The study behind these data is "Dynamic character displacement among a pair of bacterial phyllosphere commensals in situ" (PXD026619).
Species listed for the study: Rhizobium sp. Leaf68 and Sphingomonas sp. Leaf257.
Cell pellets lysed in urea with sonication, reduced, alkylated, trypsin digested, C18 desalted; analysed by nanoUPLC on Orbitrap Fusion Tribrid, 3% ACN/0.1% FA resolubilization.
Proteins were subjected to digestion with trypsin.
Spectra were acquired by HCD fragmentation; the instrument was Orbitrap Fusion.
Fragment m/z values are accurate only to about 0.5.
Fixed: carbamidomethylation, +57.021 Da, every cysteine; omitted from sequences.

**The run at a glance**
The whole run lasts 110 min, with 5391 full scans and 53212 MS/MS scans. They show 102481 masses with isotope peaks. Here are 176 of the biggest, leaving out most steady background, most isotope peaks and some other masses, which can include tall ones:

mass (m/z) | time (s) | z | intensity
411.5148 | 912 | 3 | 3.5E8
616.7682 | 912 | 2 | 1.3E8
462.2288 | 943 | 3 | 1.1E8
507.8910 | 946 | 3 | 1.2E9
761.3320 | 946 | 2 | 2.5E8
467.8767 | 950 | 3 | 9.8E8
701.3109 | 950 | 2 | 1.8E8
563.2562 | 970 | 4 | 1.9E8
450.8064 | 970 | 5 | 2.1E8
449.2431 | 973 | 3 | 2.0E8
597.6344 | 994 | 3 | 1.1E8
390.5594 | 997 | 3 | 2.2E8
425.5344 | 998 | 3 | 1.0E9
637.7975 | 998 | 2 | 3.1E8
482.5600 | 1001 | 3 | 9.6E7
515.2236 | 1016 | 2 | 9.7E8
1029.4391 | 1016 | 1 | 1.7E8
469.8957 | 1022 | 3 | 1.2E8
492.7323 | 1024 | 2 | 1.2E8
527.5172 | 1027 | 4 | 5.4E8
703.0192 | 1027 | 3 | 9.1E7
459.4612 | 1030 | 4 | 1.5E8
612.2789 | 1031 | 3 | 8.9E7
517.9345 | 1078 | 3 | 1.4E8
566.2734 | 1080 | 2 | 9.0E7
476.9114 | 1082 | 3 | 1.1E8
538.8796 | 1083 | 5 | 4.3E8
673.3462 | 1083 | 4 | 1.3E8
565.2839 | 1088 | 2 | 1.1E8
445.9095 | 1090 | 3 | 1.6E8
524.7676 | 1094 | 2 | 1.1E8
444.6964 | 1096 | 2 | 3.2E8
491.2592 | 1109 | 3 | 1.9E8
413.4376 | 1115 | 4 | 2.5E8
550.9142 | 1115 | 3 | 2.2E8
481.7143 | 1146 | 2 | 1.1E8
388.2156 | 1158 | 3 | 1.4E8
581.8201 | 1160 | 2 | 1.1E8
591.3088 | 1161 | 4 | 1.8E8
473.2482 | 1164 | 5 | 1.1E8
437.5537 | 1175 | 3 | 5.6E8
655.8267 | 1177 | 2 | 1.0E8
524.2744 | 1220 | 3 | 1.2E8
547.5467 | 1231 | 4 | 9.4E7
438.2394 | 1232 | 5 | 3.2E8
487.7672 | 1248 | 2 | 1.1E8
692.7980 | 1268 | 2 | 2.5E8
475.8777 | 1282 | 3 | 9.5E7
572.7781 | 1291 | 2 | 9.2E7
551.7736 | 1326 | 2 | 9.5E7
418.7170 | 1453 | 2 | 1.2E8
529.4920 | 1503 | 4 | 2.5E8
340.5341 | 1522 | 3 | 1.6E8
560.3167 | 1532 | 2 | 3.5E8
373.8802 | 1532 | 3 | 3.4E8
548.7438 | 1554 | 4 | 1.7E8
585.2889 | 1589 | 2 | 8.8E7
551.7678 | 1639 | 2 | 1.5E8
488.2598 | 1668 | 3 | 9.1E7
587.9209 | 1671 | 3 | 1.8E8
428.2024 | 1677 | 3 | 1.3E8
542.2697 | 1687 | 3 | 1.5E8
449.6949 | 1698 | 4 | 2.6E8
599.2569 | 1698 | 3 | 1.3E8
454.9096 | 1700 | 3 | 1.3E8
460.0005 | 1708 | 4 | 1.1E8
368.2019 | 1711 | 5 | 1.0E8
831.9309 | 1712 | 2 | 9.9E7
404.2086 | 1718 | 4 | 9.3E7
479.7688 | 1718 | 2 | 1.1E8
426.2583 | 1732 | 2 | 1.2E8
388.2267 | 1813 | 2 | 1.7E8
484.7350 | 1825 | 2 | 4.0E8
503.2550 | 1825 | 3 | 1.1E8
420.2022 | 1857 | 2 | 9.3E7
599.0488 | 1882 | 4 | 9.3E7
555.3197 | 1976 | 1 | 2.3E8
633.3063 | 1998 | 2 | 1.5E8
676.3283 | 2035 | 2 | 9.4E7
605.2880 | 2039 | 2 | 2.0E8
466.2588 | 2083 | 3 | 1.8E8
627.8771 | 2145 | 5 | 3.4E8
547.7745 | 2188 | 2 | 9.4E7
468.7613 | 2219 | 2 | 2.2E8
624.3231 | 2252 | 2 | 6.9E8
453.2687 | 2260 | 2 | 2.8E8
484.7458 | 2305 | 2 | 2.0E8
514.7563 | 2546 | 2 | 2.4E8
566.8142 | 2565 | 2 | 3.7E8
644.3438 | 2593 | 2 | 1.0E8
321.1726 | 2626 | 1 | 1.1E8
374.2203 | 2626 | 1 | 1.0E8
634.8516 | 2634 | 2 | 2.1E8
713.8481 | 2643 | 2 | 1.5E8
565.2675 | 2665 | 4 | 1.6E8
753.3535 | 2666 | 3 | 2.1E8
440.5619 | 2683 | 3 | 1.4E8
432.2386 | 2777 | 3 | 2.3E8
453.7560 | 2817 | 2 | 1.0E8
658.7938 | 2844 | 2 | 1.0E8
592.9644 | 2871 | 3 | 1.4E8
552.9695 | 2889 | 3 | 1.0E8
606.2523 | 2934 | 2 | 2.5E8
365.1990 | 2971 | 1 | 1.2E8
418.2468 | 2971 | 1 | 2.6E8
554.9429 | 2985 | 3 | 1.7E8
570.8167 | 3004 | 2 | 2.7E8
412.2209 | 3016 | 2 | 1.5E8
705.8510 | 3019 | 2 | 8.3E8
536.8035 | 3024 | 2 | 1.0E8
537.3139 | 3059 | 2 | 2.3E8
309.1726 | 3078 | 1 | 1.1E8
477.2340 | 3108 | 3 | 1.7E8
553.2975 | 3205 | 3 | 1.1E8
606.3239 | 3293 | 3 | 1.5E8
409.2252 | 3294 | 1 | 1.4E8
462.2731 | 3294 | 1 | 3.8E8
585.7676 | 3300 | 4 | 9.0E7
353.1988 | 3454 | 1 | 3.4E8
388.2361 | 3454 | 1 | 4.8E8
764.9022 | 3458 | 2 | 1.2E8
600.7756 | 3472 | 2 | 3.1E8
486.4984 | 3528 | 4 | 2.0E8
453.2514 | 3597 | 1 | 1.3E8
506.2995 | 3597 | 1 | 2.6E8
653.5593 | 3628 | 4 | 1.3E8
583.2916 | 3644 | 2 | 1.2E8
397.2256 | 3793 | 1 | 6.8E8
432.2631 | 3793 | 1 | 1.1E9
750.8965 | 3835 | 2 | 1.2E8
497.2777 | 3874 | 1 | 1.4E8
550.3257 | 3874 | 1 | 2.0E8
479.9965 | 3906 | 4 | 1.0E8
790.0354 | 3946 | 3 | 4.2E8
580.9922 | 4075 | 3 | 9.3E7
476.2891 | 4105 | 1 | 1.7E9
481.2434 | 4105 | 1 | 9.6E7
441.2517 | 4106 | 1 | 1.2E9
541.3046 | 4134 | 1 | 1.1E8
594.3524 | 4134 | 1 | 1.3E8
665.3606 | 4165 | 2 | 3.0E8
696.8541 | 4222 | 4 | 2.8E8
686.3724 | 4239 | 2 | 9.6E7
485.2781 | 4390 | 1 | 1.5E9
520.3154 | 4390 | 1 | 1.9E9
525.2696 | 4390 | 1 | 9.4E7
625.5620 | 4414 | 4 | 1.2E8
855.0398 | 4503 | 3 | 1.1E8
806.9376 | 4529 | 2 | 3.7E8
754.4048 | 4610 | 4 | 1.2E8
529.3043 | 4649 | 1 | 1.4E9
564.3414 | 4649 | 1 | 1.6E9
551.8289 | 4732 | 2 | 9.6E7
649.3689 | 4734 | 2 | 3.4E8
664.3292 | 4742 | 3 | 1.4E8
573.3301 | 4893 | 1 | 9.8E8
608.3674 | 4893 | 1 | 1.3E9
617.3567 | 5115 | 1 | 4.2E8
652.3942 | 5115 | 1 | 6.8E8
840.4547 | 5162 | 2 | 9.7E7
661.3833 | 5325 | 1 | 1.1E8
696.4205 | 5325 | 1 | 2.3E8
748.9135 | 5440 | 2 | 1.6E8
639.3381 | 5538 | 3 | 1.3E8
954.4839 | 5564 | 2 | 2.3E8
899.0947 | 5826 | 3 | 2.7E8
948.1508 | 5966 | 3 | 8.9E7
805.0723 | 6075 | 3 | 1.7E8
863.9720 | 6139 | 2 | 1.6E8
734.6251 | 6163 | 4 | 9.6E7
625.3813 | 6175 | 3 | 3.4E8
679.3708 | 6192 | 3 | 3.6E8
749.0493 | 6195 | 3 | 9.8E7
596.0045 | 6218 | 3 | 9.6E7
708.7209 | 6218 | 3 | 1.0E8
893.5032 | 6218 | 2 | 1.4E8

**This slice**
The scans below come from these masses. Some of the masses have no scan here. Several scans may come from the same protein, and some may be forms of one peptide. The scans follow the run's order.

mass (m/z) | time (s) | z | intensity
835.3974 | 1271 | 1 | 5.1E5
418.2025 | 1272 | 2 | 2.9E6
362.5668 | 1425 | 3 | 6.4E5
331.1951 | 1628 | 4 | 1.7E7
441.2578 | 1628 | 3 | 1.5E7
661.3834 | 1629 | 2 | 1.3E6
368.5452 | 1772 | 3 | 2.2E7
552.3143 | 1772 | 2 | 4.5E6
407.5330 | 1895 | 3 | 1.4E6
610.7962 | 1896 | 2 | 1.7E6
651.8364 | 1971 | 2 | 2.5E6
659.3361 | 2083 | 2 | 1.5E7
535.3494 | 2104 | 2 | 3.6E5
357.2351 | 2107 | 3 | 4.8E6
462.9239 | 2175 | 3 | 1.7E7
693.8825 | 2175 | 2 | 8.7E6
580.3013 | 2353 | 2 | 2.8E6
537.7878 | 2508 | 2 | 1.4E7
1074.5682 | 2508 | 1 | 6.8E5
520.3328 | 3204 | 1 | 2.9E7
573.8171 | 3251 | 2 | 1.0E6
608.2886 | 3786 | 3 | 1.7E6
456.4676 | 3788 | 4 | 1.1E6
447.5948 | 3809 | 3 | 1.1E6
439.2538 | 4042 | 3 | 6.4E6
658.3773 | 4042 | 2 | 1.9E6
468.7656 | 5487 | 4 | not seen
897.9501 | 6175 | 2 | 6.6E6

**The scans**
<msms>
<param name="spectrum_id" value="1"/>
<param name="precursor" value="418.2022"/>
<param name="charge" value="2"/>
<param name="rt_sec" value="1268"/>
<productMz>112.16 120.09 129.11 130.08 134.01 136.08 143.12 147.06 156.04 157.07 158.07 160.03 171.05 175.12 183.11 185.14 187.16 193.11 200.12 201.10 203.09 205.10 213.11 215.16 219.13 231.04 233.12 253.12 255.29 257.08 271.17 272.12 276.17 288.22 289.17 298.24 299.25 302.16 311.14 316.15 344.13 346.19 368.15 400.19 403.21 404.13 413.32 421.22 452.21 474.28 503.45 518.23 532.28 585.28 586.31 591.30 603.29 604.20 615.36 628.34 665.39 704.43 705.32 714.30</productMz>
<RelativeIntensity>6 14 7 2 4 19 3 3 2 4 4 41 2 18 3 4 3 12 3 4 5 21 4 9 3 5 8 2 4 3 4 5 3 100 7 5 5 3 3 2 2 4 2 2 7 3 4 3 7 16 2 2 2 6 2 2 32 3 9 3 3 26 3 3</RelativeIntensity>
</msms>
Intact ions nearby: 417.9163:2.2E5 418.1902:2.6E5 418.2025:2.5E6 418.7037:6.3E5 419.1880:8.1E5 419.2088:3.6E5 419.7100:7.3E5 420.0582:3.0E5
Interpreted peaks: {"175.12": "y1 +R", "288.22": "y2 +I", "403.21": "y3 +D", "474.28": "y4 +A", "603.29": "y5 +E", "704.43": "y6 +T", "233.12": "b2 +MT", "157.07": "y1-H2O", "271.17": "y2-NH3", "585.28": "y5-H2O", "215.16": "b2-H2O", "344.13": "b3-H2O", "205.10": "a2", "604.20": "y5 isotope", "705.32": "y6 isotope"}
Candidates: {"MTEADIR": 0.99}
From: Glutathione S-transferase family protein (N4G62_15190, A0ABU5LTY3, Sphingomonas sanguinis)

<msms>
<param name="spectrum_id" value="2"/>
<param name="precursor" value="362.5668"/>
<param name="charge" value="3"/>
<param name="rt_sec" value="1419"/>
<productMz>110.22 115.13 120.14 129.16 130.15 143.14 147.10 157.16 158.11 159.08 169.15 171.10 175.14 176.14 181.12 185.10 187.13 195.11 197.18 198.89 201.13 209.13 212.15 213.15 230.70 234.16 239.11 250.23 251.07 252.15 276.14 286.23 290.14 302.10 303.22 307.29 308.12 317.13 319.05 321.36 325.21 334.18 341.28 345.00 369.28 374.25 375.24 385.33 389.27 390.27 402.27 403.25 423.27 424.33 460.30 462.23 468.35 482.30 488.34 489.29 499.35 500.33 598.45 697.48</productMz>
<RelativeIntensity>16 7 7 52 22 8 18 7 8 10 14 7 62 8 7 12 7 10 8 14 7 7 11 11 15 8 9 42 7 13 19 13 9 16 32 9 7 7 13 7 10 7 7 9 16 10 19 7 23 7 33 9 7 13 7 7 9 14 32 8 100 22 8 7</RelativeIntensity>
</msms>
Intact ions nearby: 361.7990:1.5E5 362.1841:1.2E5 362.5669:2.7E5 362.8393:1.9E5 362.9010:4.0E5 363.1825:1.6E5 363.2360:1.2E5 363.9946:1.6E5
Interpreted peaks: {"175.14": "y1 +R", "303.22": "y2 +K", "402.27": "y3 +V", "499.35": "y4 +P", "250.23": "y4²⁺", "598.45": "y5 +V", "697.48": "y6 +V", "276.14": "b2 +M[Oxidation]K", "389.27": "b3 +I", "195.11": "b3²⁺", "488.34": "b4 +V", "157.16": "y1-H2O", "158.11": "y1-NH3", "286.23": "y2-NH3", "385.33": "y3-NH3", "482.30": "y4-NH3", "120.14": "a1", "390.27": "b3 isotope", "403.25": "y3 isotope", "489.29": "b4 isotope", "500.33": "y4 isotope"}
Candidates: {"M[Oxidation]KIVVPVKR": 0.95}
From: Electron transfer flavoprotein subunit beta (HKX05_01790, A0A7Y7UQD4, Sphingomonas sanguinis)

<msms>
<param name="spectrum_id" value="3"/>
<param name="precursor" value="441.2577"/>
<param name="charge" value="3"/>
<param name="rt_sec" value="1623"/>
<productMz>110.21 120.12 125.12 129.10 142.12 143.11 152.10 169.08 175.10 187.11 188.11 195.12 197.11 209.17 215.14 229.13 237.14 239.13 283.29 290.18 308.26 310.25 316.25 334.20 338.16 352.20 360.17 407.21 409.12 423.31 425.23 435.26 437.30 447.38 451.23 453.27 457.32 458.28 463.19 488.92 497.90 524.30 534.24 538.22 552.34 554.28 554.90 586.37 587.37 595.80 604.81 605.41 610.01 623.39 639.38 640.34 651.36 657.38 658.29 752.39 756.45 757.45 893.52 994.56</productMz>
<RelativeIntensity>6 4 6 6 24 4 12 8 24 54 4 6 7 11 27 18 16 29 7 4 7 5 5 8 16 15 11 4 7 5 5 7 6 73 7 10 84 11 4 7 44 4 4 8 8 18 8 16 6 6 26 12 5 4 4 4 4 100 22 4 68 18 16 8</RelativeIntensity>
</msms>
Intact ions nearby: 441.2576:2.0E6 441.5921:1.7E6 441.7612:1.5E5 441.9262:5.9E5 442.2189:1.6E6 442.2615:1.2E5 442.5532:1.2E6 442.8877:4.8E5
Interpreted peaks: {"175.10": "y1 +R", "152.10": "y2²⁺ +K", "360.17": "y3 +G", "457.32": "y4 +P", "229.13": "y4²⁺", "586.37": "y5 +E", "657.38": "y6 +A", "756.45": "y7 +V", "893.52": "y8 +H", "447.38": "y8²⁺", "994.56": "y9 +T", "497.90": "y9²⁺", "554.28": "y10²⁺ +I", "604.81": "y11²⁺ +T", "215.14": "b2 +LT", "639.38": "y6-H2O", "640.34": "y6-NH3", "197.11": "b2-H2O", "310.25": "b3-H2O", "187.11": "a2", "110.21": "H immonium", "458.28": "y4 isotope", "587.37": "y5 isotope", "658.29": "y6 isotope", "757.45": "y7 isotope"}
Candidates: {"LTITHVAEPGKR": 0.99}
From: Electron transfer flavoprotein subunit beta (HKX05_01790, A0A7Y7UQD4, Sphingomonas sanguinis)

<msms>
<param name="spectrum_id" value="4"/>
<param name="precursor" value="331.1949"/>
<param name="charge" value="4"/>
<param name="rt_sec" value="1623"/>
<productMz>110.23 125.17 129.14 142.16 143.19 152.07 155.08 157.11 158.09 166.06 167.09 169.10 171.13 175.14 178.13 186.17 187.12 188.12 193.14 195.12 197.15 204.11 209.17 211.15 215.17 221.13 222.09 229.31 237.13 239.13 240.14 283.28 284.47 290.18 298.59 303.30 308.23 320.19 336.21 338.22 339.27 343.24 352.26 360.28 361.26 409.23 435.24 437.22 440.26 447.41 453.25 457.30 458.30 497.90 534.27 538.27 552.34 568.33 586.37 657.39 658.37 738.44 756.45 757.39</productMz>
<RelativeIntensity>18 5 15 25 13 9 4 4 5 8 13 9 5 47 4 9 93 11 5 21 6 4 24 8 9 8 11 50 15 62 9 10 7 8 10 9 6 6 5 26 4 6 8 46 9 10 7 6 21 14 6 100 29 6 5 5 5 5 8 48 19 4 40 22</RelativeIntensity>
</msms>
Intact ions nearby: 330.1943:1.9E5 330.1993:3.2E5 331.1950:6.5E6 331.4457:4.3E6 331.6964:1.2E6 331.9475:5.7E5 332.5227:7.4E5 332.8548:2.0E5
Same neutral mass as scan 3, in a different charge state and at about the same time. Recurring here: that scan's y3, y4, y4²⁺, y5, y6, y7, y8²⁺ and y9²⁺.
Interpreted peaks: {"175.14": "y1 +R", "303.30": "y2 +K", "360.28": "y3 +G", "457.30": "y4 +P", "229.31": "y4²⁺", "586.37": "y5 +E", "657.39": "y6 +A", "756.45": "y7 +V", "447.41": "y8²⁺ +H", "298.59": "y8³⁺", "497.90": "y9²⁺ +T", "215.17": "b2 +LT", "157.11": "y1-H2O", "158.09": "y1-NH3", "343.24": "y3-NH3", "440.26": "y4-NH3", "568.33": "y5-H2O", "738.44": "y7-H2O", "197.15": "b2-H2O", "187.12": "a2", "110.23": "H immonium", "361.26": "y3 isotope", "458.30": "y4 isotope", "658.37": "y6 isotope", "757.39": "y7 isotope"}
Candidates: {"LTITHVAEPGKR": 0.99}
From: Electron transfer flavoprotein subunit beta (HKX05_01790, A0A7Y7UQD4, Sphingomonas sanguinis)

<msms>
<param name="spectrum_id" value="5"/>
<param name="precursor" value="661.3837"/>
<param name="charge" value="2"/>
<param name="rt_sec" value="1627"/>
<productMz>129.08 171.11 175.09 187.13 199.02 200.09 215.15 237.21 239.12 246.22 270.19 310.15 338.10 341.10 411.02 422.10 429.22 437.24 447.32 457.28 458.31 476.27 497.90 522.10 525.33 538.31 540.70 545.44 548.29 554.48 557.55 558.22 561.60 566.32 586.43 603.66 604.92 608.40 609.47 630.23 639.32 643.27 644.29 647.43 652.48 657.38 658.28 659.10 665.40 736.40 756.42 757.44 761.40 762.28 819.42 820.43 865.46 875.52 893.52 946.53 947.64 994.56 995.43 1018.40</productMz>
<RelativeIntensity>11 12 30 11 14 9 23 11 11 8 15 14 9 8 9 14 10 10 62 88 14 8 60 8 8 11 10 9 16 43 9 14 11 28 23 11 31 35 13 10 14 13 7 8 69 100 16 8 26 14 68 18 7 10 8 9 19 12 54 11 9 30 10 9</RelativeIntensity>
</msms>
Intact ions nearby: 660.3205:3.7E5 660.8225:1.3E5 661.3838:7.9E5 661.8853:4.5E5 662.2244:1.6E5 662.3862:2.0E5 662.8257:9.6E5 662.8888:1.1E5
Same neutral mass as scan 3, at another charge and at about the same time. Recurring here: that scan's y6, y7, y8, y8²⁺, y9, y9²⁺, y10²⁺ and y11²⁺.
Interpreted peaks: {"175.09": "y1 +R", "457.28": "y4 +PGK", "586.43": "y5 +E", "657.38": "y6 +A", "756.42": "y7 +V", "893.52": "y8 +H", "447.32": "y8²⁺", "994.56": "y9 +T", "497.90": "y9²⁺", "554.48": "y10²⁺ +I", "604.92": "y11²⁺ +T", "215.15": "b2 +LT", "429.22": "b4 +IT", "566.32": "b5 +H", "665.40": "b6 +V", "736.40": "b7 +A", "865.46": "b8 +E", "639.32": "y6-H2O", "875.52": "y8-H2O", "310.15": "b3-H2O", "548.29": "b5-H2O", "647.43": "b6-H2O", "187.13": "a2", "538.31": "a5", "652.48": "precursor-H2O²⁺", "458.31": "y4 isotope", "658.28": "y6 isotope", "757.44": "y7 isotope", "995.43": "y9 isotope"}
Candidates: {"LTITHVAEPGKR": 0.99}
From: Electron transfer flavoprotein subunit beta (HKX05_01790, A0A7Y7UQD4, Sphingomonas sanguinis)

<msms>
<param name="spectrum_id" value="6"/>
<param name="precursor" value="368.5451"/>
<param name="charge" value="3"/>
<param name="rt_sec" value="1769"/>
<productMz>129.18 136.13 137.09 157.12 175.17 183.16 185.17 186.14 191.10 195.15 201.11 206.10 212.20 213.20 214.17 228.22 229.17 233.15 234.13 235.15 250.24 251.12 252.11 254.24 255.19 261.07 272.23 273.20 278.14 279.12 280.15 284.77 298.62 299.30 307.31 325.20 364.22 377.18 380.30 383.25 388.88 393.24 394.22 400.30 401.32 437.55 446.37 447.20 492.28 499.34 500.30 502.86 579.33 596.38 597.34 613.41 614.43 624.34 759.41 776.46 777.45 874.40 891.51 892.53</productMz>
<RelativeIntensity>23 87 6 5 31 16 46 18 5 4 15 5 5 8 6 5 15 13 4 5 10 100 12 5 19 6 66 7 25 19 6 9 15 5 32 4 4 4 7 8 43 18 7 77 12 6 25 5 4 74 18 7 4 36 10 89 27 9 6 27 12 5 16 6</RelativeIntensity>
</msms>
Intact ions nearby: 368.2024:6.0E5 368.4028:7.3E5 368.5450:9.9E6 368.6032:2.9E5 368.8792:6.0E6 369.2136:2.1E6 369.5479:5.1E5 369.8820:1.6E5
Interpreted peaks: {"175.17": "y1 +R", "272.23": "y2 +P", "400.30": "y3 +K", "499.34": "y4 +V", "250.24": "y4²⁺", "613.41": "y5 +N", "307.31": "y5²⁺", "776.46": "y6 +Y", "388.88": "y6²⁺", "891.51": "y7 +D", "446.37": "y7²⁺", "502.86": "y8²⁺ +L", "213.20": "b2 +VL", "157.12": "y1-H2O", "254.24": "y2-H2O", "255.19": "y2-NH3", "383.25": "y3-NH3", "759.41": "y6-NH3", "195.15": "b2-H2O", "185.17": "a2", "136.13": "Y immonium", "401.32": "y3 isotope", "500.30": "y4 isotope", "614.43": "y5 isotope", "777.45": "y6 isotope", "892.53": "y7 isotope"}
Candidates: {"VLDYNVKPR": 0.99}
From: Electron transfer flavoprotein subunit beta (HKX05_01790, A0A7Y7UQD4, Sphingomonas sanguinis)

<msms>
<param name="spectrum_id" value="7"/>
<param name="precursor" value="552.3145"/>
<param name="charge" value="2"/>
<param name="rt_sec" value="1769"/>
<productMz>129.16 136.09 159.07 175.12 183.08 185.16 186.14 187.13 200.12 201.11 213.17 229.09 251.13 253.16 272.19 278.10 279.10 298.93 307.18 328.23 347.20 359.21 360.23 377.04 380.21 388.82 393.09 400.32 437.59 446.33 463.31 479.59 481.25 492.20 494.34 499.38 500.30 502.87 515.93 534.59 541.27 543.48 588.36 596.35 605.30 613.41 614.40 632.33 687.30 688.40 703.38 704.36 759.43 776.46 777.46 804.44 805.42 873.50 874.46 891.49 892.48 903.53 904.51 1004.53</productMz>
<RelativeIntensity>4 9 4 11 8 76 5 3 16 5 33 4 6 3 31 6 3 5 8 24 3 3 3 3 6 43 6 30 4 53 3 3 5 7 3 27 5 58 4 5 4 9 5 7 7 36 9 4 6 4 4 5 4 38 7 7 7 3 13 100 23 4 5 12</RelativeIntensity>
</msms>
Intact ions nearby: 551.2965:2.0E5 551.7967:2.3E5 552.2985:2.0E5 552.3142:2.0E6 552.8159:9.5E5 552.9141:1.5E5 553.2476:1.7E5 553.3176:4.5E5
The same neutral mass as scan 6, at another charge and at about the same time. Recurring here: that scan's y4, y5, y5²⁺, y6, y6²⁺, y7, y7²⁺ and y8²⁺.
Interpreted peaks: {"175.12": "y1 +R", "272.19": "y2 +P", "400.32": "y3 +K", "499.38": "y4 +V", "613.41": "y5 +N", "307.18": "y5²⁺", "776.46": "y6 +Y", "388.82": "y6²⁺", "891.49": "y7 +D", "446.33": "y7²⁺", "1004.53": "y8 +L", "502.87": "y8²⁺", "213.17": "b2 +VL", "328.23": "b3 +D", "605.30": "b5 +YN", "704.36": "b6 +V", "596.35": "y5-NH3", "759.43": "y6-NH3", "873.50": "y7-H2O", "874.46": "y7-NH3", "588.36": "b5-NH3", "687.30": "b6-NH3", "185.16": "a2", "463.31": "a4", "804.44": "a7", "543.48": "precursor-H2O²⁺", "136.09": "Y immonium", "500.30": "y4 isotope", "614.40": "y5 isotope", "777.46": "y6 isotope", "892.48": "y7 isotope"}
Candidates: {"VLDYNVKPR": 0.99}
From: Electron transfer flavoprotein subunit beta (HKX05_01790, A0A7Y7UQD4, Sphingomonas sanguinis)

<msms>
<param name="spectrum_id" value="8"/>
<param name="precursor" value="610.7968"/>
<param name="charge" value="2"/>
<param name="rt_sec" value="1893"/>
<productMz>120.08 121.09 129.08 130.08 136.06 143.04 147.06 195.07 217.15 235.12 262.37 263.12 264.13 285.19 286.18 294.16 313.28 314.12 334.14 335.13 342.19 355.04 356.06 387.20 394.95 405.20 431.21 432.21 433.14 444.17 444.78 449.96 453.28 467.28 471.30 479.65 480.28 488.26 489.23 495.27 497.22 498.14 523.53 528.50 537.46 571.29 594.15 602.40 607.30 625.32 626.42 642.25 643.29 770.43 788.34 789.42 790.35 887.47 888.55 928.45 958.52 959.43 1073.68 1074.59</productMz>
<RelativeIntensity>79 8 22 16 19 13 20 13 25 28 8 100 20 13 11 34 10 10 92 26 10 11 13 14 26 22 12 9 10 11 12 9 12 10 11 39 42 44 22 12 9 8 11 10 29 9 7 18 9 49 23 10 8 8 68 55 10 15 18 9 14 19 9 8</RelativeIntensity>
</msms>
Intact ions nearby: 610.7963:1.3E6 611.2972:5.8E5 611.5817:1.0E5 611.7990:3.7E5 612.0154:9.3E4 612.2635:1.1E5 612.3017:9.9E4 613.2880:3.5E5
Interpreted peaks: {"147.06": "y1 +K", "294.16": "y2 +F", "431.21": "y3 +H", "488.26": "y4 +G", "625.32": "y5 +H", "313.28": "y5²⁺", "788.34": "y6 +Y", "887.47": "y7 +V", "958.52": "y8 +A", "479.65": "y8²⁺", "537.46": "y9²⁺ +D", "263.12": "b2 +FD", "334.14": "b3 +A", "433.14": "b4 +V", "129.08": "y1-H2O", "770.43": "y6-H2O", "235.12": "a2", "405.20": "a4", "136.06": "Y immonium", "626.42": "y5 isotope"}
Candidates: {"FDAVYHGHFK": 0.99}
From: Glutathione S-transferase family protein (N4G62_15190, A0ABU5LTY3, Sphingomonas sanguinis)

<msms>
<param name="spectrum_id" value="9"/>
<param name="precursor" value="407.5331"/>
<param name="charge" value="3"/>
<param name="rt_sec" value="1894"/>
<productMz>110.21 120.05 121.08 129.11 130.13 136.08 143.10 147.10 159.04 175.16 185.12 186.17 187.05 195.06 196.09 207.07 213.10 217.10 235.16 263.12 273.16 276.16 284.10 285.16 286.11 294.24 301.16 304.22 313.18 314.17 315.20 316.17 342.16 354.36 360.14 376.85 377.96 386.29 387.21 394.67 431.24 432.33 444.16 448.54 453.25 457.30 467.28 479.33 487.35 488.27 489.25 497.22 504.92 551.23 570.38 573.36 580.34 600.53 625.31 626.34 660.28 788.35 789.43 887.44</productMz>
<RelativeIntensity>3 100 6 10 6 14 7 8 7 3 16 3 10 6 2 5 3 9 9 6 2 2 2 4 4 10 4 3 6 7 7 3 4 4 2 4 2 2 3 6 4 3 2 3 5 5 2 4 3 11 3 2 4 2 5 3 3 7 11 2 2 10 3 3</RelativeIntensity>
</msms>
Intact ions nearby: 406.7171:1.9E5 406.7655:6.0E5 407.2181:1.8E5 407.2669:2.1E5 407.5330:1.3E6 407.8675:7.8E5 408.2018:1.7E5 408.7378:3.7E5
The same neutral mass as scan 8, in a different charge state and at about the same time. The peaks in common include scan 8's y1, y2, y3, y4, y5, y5²⁺, y6 and y7.
Interpreted peaks: {"147.10": "y1 +K", "294.24": "y2 +F", "431.24": "y3 +H", "488.27": "y4 +G", "625.31": "y5 +H", "313.18": "y5²⁺", "788.35": "y6 +Y", "394.67": "y6²⁺", "887.44": "y7 +V", "263.12": "b2 +FD", "217.10": "b4²⁺ +AV", "129.11": "y1-H2O", "276.16": "y2-H2O", "235.16": "a2", "120.05": "F immonium", "136.08": "Y immonium", "489.25": "y4 isotope", "626.34": "y5 isotope", "789.43": "y6 isotope"}
Candidates: {"FDAVYHGHFK": 0.99}
From: Glutathione S-transferase family protein (N4G62_15190, A0ABU5LTY3, Sphingomonas sanguinis)

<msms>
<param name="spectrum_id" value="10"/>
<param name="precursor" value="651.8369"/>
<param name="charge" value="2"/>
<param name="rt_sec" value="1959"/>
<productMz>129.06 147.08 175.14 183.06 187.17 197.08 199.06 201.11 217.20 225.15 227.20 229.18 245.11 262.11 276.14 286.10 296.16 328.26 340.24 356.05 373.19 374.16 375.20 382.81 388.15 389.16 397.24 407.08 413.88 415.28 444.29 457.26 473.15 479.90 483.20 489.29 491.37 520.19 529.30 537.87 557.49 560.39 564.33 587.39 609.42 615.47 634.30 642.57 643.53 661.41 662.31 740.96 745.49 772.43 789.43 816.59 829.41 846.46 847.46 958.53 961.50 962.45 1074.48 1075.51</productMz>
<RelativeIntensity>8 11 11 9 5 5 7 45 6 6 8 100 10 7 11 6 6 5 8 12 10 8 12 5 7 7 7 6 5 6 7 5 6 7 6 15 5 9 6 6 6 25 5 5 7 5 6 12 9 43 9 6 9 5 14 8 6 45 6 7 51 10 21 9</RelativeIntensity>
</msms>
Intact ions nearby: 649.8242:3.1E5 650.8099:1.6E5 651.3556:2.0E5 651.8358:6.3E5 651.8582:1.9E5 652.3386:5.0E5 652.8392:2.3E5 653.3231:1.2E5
Interpreted peaks: {"175.14": "y1 +R", "276.14": "y2 +T", "375.20": "y3 +V", "489.29": "y4 +N", "560.39": "y5 +A", "661.41": "y6 +T", "789.43": "y7 +Q", "846.46": "y8 +G", "961.50": "y9 +D", "1074.48": "y10 +I", "537.87": "y10²⁺", "229.18": "b2 +VE", "457.26": "b4 +ID", "772.43": "y7-NH3", "829.41": "y8-NH3", "201.11": "a2", "662.31": "y6 isotope", "847.46": "y8 isotope", "962.45": "y9 isotope", "1075.51": "y10 isotope"}
Candidates: {"VEIDGQTANVTR": 0.99}
From: a variant or close relative of Electron transfer flavoprotein subunit beta (HKX05_01790, A0A7Y7UQD4, Sphingomonas sanguinis)

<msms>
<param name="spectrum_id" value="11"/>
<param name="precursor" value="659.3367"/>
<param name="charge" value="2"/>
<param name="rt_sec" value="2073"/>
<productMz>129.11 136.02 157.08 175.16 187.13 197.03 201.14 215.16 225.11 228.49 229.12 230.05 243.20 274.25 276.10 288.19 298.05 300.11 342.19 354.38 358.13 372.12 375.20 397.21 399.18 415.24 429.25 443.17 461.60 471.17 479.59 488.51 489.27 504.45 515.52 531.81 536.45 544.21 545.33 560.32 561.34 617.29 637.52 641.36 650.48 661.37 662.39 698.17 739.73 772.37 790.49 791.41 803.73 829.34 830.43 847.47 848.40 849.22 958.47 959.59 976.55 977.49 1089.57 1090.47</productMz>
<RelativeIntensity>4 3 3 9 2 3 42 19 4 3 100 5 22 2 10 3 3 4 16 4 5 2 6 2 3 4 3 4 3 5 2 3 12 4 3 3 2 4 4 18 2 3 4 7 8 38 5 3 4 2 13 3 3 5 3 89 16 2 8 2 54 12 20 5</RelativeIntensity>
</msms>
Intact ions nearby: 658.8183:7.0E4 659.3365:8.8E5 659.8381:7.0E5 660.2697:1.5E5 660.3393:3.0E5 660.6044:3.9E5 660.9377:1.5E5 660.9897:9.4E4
Interpreted peaks: {"175.16": "y1 +R", "276.10": "y2 +T", "375.20": "y3 +V", "489.27": "y4 +N", "560.32": "y5 +A", "661.37": "y6 +T", "790.49": "y7 +E", "847.47": "y8 +G", "976.55": "y9 +E", "1089.57": "y10 +I", "229.12": "b2 +VE", "342.19": "b3 +I", "471.17": "b4 +E", "157.08": "y1-H2O", "358.13": "y3-NH3", "772.37": "y7-H2O", "958.47": "y9-H2O", "201.14": "a2", "443.17": "a4", "650.48": "precursor-H2O²⁺", "561.34": "y5 isotope", "662.39": "y6 isotope", "791.41": "y7 isotope", "848.40": "y8 isotope", "959.59": "y9-H2O isotope", "977.49": "y9 isotope", "1090.47": "y10 isotope"}
Candidates: {"VEIEGETANVTR": 0.99}
From: Electron transfer flavoprotein subunit beta (HKX05_01790, A0A7Y7UQD4, Sphingomonas sanguinis)

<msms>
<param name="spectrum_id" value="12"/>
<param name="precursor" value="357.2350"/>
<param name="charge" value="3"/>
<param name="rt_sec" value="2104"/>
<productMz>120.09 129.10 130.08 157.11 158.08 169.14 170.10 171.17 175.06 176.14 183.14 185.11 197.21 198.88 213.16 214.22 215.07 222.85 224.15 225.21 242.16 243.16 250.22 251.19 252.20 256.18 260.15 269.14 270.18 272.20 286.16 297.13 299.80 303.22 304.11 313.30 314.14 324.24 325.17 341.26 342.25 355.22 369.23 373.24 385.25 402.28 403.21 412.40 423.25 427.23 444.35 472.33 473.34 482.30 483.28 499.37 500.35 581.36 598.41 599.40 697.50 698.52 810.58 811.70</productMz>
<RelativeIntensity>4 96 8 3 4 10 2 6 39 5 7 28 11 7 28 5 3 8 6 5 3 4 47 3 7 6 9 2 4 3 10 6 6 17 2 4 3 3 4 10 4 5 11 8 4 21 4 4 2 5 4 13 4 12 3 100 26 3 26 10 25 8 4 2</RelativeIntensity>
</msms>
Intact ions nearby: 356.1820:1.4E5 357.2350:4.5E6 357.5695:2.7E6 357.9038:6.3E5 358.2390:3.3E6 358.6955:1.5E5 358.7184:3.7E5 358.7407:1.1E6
Compared with scan 2, this peptide measures about 16.00 Da lighter. Shared peaks include that scan's y1, y2, y3, y4, y4²⁺, y5 and y6. Moved by the same mass: that scan's b2 to 260.15, b3 to 373.24, b4 to 472.33.
Interpreted peaks: {"175.06": "y1 +R", "303.22": "y2 +K", "402.28": "y3 +V", "499.37": "y4 +P", "250.22": "y4²⁺", "598.41": "y5 +V", "299.80": "y5²⁺", "697.50": "y6 +V", "810.58": "y7 +I", "260.15": "b2 +MK", "373.24": "b3 +I", "472.33": "b4 +V", "157.11": "y1-H2O", "158.08": "y1-NH3", "385.25": "y3-NH3", "482.30": "y4-NH3", "242.16": "b2-H2O", "243.16": "b2-NH3", "355.22": "b3-H2O", "286.16": "b5²⁺ or y2-NH3", "403.21": "y3 isotope", "473.34": "b4 isotope", "483.28": "y4-NH3 isotope", "500.35": "y4 isotope", "599.40": "y5 isotope", "698.52": "y6 isotope", "811.70": "y7 isotope"}
Candidates: {"MKIVVPVKR": 0.98}
From: Electron transfer flavoprotein subunit beta (HKX05_01790, A0A7Y7UQD4, Sphingomonas sanguinis)

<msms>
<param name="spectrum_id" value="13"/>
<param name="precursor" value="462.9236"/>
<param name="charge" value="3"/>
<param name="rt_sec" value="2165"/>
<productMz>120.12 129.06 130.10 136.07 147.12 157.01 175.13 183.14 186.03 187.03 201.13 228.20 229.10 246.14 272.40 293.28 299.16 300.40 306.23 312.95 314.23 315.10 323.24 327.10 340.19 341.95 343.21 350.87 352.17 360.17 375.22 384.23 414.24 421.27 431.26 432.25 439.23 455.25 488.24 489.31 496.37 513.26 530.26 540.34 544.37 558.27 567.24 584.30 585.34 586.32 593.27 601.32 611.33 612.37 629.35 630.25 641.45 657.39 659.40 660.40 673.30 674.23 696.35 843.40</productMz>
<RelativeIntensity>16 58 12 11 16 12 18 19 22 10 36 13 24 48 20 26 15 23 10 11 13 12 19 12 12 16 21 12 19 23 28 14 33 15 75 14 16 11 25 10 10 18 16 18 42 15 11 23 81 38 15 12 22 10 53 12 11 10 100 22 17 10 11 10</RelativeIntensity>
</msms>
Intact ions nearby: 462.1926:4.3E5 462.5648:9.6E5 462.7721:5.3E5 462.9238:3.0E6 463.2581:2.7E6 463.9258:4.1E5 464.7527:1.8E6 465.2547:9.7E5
Interpreted peaks: {"147.12": "y1 +K", "246.14": "y2 +V", "360.17": "y3 +N", "431.26": "y4 +A", "544.37": "y5 +L", "659.40": "y6 +D", "228.20": "b2 +VK", "299.16": "b3 +A", "414.24": "b4 +D", "629.35": "b7 +GTG", "843.40": "b9 +VD", "129.06": "y1-H2O", "343.21": "y3-NH3", "611.33": "b7-H2O", "432.25": "y4 isotope", "612.37": "b7-H2O isotope", "630.25": "b7 isotope", "660.40": "y6 isotope"}
Candidates: {"VKADGTGVDLANVK": 0.99}
From: Electron transfer flavoprotein subunit beta (HKX05_01790, A0A7Y7UQD4, Sphingomonas sanguinis)

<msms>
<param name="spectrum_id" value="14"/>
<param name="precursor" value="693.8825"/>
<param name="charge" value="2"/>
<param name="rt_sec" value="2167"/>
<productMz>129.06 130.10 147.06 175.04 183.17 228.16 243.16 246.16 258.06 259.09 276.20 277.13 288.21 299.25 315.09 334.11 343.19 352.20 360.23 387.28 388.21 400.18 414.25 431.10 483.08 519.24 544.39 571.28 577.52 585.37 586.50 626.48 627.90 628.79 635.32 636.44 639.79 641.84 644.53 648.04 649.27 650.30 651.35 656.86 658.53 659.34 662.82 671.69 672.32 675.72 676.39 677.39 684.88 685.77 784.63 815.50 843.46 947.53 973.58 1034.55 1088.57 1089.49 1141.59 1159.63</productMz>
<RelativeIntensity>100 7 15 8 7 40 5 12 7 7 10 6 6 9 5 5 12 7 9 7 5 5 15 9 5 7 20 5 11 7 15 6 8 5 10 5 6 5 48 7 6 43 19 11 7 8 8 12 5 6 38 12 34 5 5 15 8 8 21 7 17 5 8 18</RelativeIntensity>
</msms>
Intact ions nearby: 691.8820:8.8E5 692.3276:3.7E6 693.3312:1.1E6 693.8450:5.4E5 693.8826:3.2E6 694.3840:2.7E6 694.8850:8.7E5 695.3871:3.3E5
The same neutral mass as scan 13, in a different charge state and at about the same time. The peaks in common include scan 13's b3, b4, b9, y1, y2, y3, y5 and y6.
Interpreted peaks: {"147.06": "y1 +K", "246.16": "y2 +V", "360.23": "y3 +N", "544.39": "y5 +LA", "659.34": "y6 +D", "815.50": "y8 +GV", "973.58": "y10 +GT", "1088.57": "y11 +D", "1159.63": "y12 +A", "644.53": "y13²⁺ +K", "228.16": "b2 +VK", "299.25": "b3 +A", "414.25": "b4 +D", "843.46": "b9", "129.06": "y1-H2O", "343.19": "y3-NH3", "635.32": "y13-H2O²⁺", "684.88": "precursor-H2O²⁺", "1089.49": "y11 isotope"}
Candidates: {"VKADGTGVDLANVK": 0.99}
From: Electron transfer flavoprotein subunit beta (HKX05_01790, A0A7Y7UQD4, Sphingomonas sanguinis)

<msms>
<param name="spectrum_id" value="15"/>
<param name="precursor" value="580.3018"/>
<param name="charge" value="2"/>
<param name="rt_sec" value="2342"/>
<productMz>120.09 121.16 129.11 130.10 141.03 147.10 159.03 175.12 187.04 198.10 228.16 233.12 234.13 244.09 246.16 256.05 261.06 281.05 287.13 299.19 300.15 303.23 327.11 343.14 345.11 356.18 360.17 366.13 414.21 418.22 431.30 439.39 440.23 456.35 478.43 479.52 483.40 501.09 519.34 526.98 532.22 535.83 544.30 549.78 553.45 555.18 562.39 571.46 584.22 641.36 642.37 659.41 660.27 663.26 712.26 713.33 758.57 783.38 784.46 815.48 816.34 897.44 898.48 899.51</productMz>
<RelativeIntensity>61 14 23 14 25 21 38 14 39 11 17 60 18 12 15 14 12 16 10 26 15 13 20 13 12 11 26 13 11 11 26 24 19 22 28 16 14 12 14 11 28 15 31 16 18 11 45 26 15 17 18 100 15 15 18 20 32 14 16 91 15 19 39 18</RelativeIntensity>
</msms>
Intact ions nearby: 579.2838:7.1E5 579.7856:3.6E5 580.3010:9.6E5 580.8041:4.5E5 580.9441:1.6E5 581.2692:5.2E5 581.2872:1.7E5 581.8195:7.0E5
Against scan 13, the neutral mass is about 227.16 Da lighter. Recurring here: scan 13's y1, y2, y3, y4, y5 and y6. Shifted by that mass: that scan's b4 to 187.04 (b2 here).
Interpreted peaks: {"147.10": "y1 +K", "246.16": "y2 +V", "360.17": "y3 +N", "431.30": "y4 +A", "544.30": "y5 +L", "659.41": "y6 +D", "758.57": "y7 +V", "815.48": "y8 +G", "187.04": "b2 +AD", "244.09": "b3 +G", "345.11": "b4 +T", "129.11": "y1-H2O", "228.16": "y2-H2O", "414.21": "y4-NH3", "641.36": "y6-H2O", "642.37": "y6-NH3", "327.11": "b4-H2O", "897.44": "b10-NH3", "159.03": "a2", "571.46": "precursor-H2O²⁺", "660.27": "y6 isotope", "816.34": "y8 isotope"}
Candidates: {"ADGTGVDLANVK": 0.99}
From: Electron transfer flavoprotein subunit beta (HKX05_01790, A0A7Y7UQD4, Sphingomonas sanguinis)

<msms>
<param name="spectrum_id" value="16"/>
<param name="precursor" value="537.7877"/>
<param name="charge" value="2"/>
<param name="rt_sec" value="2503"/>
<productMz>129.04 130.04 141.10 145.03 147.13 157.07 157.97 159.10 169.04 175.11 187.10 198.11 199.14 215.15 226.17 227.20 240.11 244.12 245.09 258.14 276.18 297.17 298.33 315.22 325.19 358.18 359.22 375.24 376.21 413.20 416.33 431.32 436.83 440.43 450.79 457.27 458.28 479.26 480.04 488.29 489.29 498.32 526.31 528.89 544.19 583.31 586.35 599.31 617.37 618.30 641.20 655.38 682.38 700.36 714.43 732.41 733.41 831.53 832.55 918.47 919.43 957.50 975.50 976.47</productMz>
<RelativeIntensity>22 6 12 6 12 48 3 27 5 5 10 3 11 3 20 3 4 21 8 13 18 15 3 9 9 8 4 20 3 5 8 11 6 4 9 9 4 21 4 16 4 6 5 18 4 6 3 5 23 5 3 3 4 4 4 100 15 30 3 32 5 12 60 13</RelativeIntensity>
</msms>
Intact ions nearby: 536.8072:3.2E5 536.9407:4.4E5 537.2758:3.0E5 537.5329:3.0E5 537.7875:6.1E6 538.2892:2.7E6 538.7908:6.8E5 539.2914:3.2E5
Interpreted peaks: {"147.13": "y1 +K", "276.18": "y2 +E", "375.24": "y3 +V", "488.29": "y4 +L", "617.37": "y5 +E", "732.41": "y6 +D", "831.53": "y7 +V", "416.33": "y7²⁺", "918.47": "y8 +S", "975.50": "y9 +G", "157.07": "b2 +VG", "244.12": "b3 +S", "458.28": "b5 +VD", "700.36": "b7 +EL", "258.14": "y2-H2O", "358.18": "y3-NH3", "599.31": "y5-H2O", "714.43": "y6-H2O", "450.79": "y8-H2O²⁺", "957.50": "y9-H2O", "479.26": "y9-H2O²⁺", "226.17": "b3-H2O", "325.19": "b4-H2O", "682.38": "b7-H2O", "315.22": "a4", "129.04": "a2 or y1-H2O", "528.89": "precursor-H2O²⁺", "376.21": "y3 isotope", "489.29": "y4 isotope", "618.30": "y5 isotope", "733.41": "y6 isotope", "832.55": "y7 isotope", "919.43": "y8 isotope", "976.47": "y9 isotope"}
Candidates: {"VGSVDELVEK": 0.99}
From: Electron transfer flavoprotein subunit beta (HKX05_01790, A0A7Y7UQD4, Sphingomonas sanguinis)

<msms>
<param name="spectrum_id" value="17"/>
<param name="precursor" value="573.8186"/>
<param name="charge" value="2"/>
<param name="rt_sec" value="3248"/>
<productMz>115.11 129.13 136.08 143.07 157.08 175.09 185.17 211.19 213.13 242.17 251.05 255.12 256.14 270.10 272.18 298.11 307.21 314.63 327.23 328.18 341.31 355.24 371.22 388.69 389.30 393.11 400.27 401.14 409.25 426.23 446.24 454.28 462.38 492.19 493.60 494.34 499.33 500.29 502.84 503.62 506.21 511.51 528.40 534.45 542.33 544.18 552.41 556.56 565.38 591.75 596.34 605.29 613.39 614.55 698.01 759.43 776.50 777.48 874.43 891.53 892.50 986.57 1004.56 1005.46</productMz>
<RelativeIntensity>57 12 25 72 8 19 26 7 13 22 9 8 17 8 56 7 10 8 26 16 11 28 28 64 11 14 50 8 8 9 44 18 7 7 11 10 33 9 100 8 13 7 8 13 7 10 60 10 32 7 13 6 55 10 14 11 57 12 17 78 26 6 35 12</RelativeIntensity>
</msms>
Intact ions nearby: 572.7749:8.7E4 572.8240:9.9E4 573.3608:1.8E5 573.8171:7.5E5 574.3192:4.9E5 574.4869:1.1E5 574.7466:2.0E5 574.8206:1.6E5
Compared with scan 7, the neutral mass is about 43.01 Da heavier. Recurring here: that scan's y5, y5²⁺, y6, y6²⁺, y7, y7²⁺, y8 and y8²⁺. Moved by the same mass: scan 7's b2 to 256.14, b3 to 371.22.
Interpreted peaks: {"175.09": "y1 +R", "272.18": "y2 +P", "400.27": "y3 +K", "499.33": "y4 +V", "613.39": "y5 +N", "307.21": "y5²⁺", "776.50": "y6 +Y", "388.69": "y6²⁺", "891.53": "y7 +D", "446.24": "y7²⁺", "1004.56": "y8 +L", "502.84": "y8²⁺", "143.07": "b1 +[Carbamyl]-V", "256.14": "b2 +L", "371.22": "b3 +D", "157.08": "y1-H2O", "255.12": "y2-NH3", "596.34": "y5-NH3", "759.43": "y6-NH3", "874.43": "y7-NH3", "986.57": "y8-H2O", "115.11": "a1", "136.08": "Y immonium", "401.14": "y3 isotope", "500.29": "y4 isotope", "614.55": "y5 isotope", "777.48": "y6 isotope", "892.50": "y7 isotope", "1005.46": "y8 isotope"}
Candidates: {"[Carbamyl]-VLDYNVKPR": 0.90}
From: Electron transfer flavoprotein subunit beta (HKX05_01790, A0A7Y7UQD4, Sphingomonas sanguinis)

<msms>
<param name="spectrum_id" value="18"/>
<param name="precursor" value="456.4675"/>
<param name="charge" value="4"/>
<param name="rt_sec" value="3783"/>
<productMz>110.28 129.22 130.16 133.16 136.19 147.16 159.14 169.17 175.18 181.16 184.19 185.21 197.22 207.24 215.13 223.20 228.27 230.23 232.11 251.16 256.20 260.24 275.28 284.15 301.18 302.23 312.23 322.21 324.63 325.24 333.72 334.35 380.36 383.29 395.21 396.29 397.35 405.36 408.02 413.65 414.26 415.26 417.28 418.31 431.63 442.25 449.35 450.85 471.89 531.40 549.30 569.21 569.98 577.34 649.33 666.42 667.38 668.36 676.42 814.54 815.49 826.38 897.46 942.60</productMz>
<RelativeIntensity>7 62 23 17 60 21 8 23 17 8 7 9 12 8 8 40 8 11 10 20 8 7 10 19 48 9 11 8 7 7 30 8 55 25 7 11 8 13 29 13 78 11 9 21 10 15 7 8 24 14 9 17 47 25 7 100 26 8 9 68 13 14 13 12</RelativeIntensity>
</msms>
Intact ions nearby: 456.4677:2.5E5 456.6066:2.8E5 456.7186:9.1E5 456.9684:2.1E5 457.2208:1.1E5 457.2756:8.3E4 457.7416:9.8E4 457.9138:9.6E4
Interpreted peaks: {"175.18": "y1 +R", "312.23": "y2 +H", "383.29": "y3 +A", "569.21": "y4 +W", "666.42": "y5 +P", "333.72": "y5²⁺", "826.38": "y6 +C", "897.46": "y7 +A", "449.35": "y7²⁺", "301.18": "b2 +YH", "414.26": "b3 +L", "577.34": "b4 +Y", "676.42": "b5 +V", "649.33": "y5-NH3", "396.29": "b3-H2O", "549.30": "a4", "110.28": "H immonium", "136.19": "Y immonium", "159.14": "W immonium", "415.26": "b3 isotope", "667.38": "y5 isotope"}
Candidates: {"YHLYVSYACPWAHR": 0.99}
From: Glutathione S-transferase family protein (N4G62_15190, A0ABU5LTY3, Sphingomonas sanguinis)

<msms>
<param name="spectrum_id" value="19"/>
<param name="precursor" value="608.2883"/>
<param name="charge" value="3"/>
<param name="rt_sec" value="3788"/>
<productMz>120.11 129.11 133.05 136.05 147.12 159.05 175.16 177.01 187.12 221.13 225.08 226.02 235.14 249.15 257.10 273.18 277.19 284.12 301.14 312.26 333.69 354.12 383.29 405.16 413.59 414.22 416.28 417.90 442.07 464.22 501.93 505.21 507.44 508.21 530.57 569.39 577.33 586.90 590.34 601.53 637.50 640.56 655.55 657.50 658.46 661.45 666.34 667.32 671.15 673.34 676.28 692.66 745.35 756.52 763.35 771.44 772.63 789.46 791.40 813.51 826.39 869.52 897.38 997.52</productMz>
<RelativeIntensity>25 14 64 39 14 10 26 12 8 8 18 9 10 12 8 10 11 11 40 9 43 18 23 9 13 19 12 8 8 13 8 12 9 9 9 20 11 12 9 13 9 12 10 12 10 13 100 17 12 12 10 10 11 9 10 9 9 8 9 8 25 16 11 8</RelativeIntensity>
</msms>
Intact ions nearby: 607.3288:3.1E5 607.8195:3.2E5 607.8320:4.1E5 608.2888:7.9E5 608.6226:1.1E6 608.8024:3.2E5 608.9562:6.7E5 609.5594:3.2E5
Same neutral mass as scan 18, in a different charge state and at about the same time. The peaks in common include that scan's y1, y2, y3, y4, y5, y5²⁺, y6 and y7.
Interpreted peaks: {"175.16": "y1 +R", "312.26": "y2 +H", "383.29": "y3 +A", "569.39": "y4 +W", "666.34": "y5 +P", "333.69": "y5²⁺", "826.39": "y6 +C", "897.38": "y7 +A", "301.14": "b2 +YH", "414.22": "b3 +L", "577.33": "b4 +Y", "676.28": "b5 +V", "763.35": "b6 +S", "997.52": "b8 +YA", "756.52": "b12²⁺", "745.35": "b6-H2O", "273.18": "a2", "136.05": "Y immonium", "159.05": "W immonium", "667.32": "y5 isotope"}
Candidates: {"YHLYVSYACPWAHR": 0.99}
From: Glutathione S-transferase family protein (N4G62_15190, A0ABU5LTY3, Sphingomonas sanguinis)

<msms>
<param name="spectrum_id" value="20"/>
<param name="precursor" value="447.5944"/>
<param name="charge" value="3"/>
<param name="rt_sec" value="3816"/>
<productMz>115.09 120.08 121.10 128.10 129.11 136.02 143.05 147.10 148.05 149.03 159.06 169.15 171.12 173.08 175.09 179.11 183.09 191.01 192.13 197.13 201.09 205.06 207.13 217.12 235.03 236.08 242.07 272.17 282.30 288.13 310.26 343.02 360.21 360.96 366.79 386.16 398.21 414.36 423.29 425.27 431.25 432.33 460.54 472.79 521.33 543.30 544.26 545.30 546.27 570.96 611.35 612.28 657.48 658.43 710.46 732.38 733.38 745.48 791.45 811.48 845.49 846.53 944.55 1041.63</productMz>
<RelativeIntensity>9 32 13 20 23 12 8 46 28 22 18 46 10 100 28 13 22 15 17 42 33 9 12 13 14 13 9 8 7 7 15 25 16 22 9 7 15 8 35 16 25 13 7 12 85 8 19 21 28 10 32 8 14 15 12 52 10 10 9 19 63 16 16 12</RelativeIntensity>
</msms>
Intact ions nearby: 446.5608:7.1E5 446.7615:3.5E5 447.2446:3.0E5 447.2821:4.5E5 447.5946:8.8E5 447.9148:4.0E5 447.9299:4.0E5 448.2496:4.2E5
Interpreted peaks: {"175.09": "y1 +R", "431.25": "y3 +KQ", "546.27": "y4 +D", "732.38": "y5 +W", "366.79": "y5²⁺", "845.49": "y6 +L", "423.29": "y6²⁺", "944.55": "y7 +V", "472.79": "y7²⁺", "1041.63": "y8 +P", "521.33": "y8²⁺", "570.96": "y9²⁺ +V", "201.09": "b2 +VT", "398.21": "b7²⁺", "143.05": "y2-H2O²⁺", "183.09": "b2-H2O", "282.30": "b3-H2O", "173.08": "a2", "272.17": "a3", "159.06": "W immonium", "733.38": "y5 isotope", "846.53": "y6 isotope"}
Candidates: {"VTVPVLWDKQR": 0.99}
From: Glutathione S-transferase family protein (N4G62_15190, A0ABU5LTY3, Sphingomonas sanguinis)

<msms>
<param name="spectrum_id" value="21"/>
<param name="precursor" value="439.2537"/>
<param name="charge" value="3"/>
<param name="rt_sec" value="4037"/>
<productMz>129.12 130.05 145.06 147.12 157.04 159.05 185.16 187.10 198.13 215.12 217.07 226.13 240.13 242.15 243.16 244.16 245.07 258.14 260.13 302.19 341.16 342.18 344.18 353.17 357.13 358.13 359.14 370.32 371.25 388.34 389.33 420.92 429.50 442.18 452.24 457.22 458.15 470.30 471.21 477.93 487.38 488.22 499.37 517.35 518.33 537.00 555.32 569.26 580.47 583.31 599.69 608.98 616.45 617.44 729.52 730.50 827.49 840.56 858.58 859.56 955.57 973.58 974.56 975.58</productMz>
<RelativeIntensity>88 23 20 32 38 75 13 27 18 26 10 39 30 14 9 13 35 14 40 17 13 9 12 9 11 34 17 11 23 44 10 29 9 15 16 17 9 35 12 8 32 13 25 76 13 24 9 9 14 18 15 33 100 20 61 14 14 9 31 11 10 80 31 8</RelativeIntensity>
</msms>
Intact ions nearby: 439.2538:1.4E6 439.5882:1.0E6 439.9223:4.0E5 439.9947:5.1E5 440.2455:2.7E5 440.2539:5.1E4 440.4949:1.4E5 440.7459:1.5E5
Relative to scan 16, this peptide measures about 241.18 Da heavier. Recurring here: that scan's b2, b3 and y1. Shifted by that mass: scan 16's y2 to 517.35 (y4 here), y3 to 616.45 (y5 here), y4 to 729.52 (y6 here), y5 to 858.58 (y7 here), y6 to 973.58 (y8 here).
Interpreted peaks: {"147.12": "y1 +K", "260.13": "y2 +L", "388.34": "y3 +K", "517.35": "y4 +E", "616.45": "y5 +V", "729.52": "y6 +L", "858.58": "y7 +E", "973.58": "y8 +D", "487.38": "y8²⁺", "537.00": "y9²⁺ +V", "580.47": "y10²⁺ +S", "608.98": "y11²⁺ +G", "157.04": "b2 +VG", "244.16": "b3 +S", "370.32": "y3-H2O", "371.25": "y3-NH3", "499.37": "y4-H2O", "840.56": "y7-H2O", "955.57": "y8-H2O", "226.13": "b3-H2O", "569.26": "b6-H2O", "129.12": "a2 or y1-H2O", "389.33": "y3 isotope", "518.33": "y4 isotope", "617.44": "y5 isotope", "730.50": "y6 isotope", "859.56": "y7 isotope", "974.56": "y8 isotope"}
Candidates: {"VGSVDELVEKLK": 0.99}
From: Electron transfer flavoprotein subunit beta (HKX05_01790, A0A7Y7UQD4, Sphingomonas sanguinis)

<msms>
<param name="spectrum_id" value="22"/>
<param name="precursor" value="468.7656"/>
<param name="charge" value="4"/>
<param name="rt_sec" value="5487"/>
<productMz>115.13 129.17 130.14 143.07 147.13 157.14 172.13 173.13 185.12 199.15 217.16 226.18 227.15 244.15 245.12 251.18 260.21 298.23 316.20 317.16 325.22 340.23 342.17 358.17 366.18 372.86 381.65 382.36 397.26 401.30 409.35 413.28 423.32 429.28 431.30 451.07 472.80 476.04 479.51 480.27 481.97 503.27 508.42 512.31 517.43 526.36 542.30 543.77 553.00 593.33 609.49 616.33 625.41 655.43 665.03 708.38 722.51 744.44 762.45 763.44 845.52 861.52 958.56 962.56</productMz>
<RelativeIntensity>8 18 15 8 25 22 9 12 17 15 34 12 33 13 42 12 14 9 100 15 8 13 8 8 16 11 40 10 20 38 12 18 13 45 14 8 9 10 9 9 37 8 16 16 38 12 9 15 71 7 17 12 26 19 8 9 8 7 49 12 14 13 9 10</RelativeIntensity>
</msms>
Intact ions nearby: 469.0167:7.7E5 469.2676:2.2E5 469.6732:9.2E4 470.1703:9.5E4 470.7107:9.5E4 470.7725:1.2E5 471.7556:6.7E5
Interpreted peaks: {"147.13": "y1 +K", "260.21": "y2 +I", "397.26": "y3 +H", "199.15": "y3²⁺", "512.31": "y4 +D", "625.41": "y5 +L", "762.45": "y6 +H", "381.65": "y6²⁺", "861.52": "y7 +V", "431.30": "y7²⁺", "962.56": "y8 +T", "481.97": "y8²⁺", "517.43": "y9²⁺ +A", "553.00": "y10²⁺ +A", "609.49": "y11²⁺ +I", "722.51": "y13²⁺ +PE", "245.12": "b2 +ML", "316.20": "b3 +A", "429.28": "b4 +I", "526.36": "b5 +P", "655.43": "b6 +E", "129.17": "y1-H2O", "744.44": "y6-H2O", "227.15": "b2-H2O", "217.16": "a2", "508.42": "y9-H2O²⁺ or b5-H2O", "763.44": "y6 isotope"}
Candidates: {"MLAIPEIAATVHLDHIK": 0.99}
From: Glutathione S-transferase family protein (N4G62_15190, A0ABU5LTY3, Sphingomonas sanguinis)

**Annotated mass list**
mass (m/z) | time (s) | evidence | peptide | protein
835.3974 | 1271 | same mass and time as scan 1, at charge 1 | MTEADIR | Glutathione S-transferase family protein (A0ABU5LTY3)
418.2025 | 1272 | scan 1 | MTEADIR | Glutathione S-transferase family protein (A0ABU5LTY3)
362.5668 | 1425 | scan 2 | M[Oxidation]KIVVPVKR | Electron transfer flavoprotein subunit beta (A0A7Y7UQD4)
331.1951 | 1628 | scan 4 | LTITHVAEPGKR | Electron transfer flavoprotein subunit beta (A0A7Y7UQD4)
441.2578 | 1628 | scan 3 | LTITHVAEPGKR | Electron transfer flavoprotein subunit beta (A0A7Y7UQD4)
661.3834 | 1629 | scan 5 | LTITHVAEPGKR | Electron transfer flavoprotein subunit beta (A0A7Y7UQD4)
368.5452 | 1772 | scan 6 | VLDYNVKPR | Electron transfer flavoprotein subunit beta (A0A7Y7UQD4)
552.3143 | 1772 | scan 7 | VLDYNVKPR | Electron transfer flavoprotein subunit beta (A0A7Y7UQD4)
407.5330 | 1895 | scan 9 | FDAVYHGHFK | Glutathione S-transferase family protein (A0ABU5LTY3)
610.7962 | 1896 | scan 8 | FDAVYHGHFK | Glutathione S-transferase family protein (A0ABU5LTY3)
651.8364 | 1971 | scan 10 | VEIDGQTANVTR | a variant or close relative of Electron transfer flavoprotein subunit beta (A0A7Y7UQD4)
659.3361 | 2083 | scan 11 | VEIEGETANVTR | Electron transfer flavoprotein subunit beta (A0A7Y7UQD4)
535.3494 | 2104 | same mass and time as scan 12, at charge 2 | MKIVVPVKR | Electron transfer flavoprotein subunit beta (A0A7Y7UQD4)
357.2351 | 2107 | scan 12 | MKIVVPVKR | Electron transfer flavoprotein subunit beta (A0A7Y7UQD4)
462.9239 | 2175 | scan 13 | VKADGTGVDLANVK | Electron transfer flavoprotein subunit beta (A0A7Y7UQD4)
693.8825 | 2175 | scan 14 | VKADGTGVDLANVK | Electron transfer flavoprotein subunit beta (A0A7Y7UQD4)
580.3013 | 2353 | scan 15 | ADGTGVDLANVK | Electron transfer flavoprotein subunit beta (A0A7Y7UQD4)
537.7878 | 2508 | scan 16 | VGSVDELVEK | Electron transfer flavoprotein subunit beta (A0A7Y7UQD4)
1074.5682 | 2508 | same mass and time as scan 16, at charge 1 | VGSVDELVEK | Electron transfer flavoprotein subunit beta (A0A7Y7UQD4)
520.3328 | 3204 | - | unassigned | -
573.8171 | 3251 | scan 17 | [Carbamyl]-VLDYNVKPR | Electron transfer flavoprotein subunit beta (A0A7Y7UQD4)
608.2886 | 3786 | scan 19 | YHLYVSYACPWAHR | Glutathione S-transferase family protein (A0ABU5LTY3)
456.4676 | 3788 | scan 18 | YHLYVSYACPWAHR | Glutathione S-transferase family protein (A0ABU5LTY3)
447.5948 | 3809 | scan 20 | VTVPVLWDKQR | Glutathione S-transferase family protein (A0ABU5LTY3)
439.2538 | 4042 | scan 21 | VGSVDELVEKLK | Electron transfer flavoprotein subunit beta (A0A7Y7UQD4)
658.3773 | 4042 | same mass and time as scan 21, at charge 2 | VGSVDELVEKLK | Electron transfer flavoprotein subunit beta (A0A7Y7UQD4)
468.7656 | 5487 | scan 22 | MLAIPEIAATVHLDHIK | Glutathione S-transferase family protein (A0ABU5LTY3)
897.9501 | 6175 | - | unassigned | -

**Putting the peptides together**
- Scans 1, 8, 9, 18, 19, 20 and 22: 5 peptides of Glutathione S-transferase family protein (N4G62_15190, A0ABU5LTY3, Sphingomonas sanguinis). These scans cover residues 55-68, 130-140, 234-240, 248-257 and 276-292 of its 322 residues.
- Scans 2, 3, 4, 5, 6, 7, 10, 11, 12, 13, 14, 15, 16, 17 and 21: 9 peptides of Electron transfer flavoprotein subunit beta (HKX05_01790, A0A7Y7UQD4, Sphingomonas sanguinis) or of its close relatives.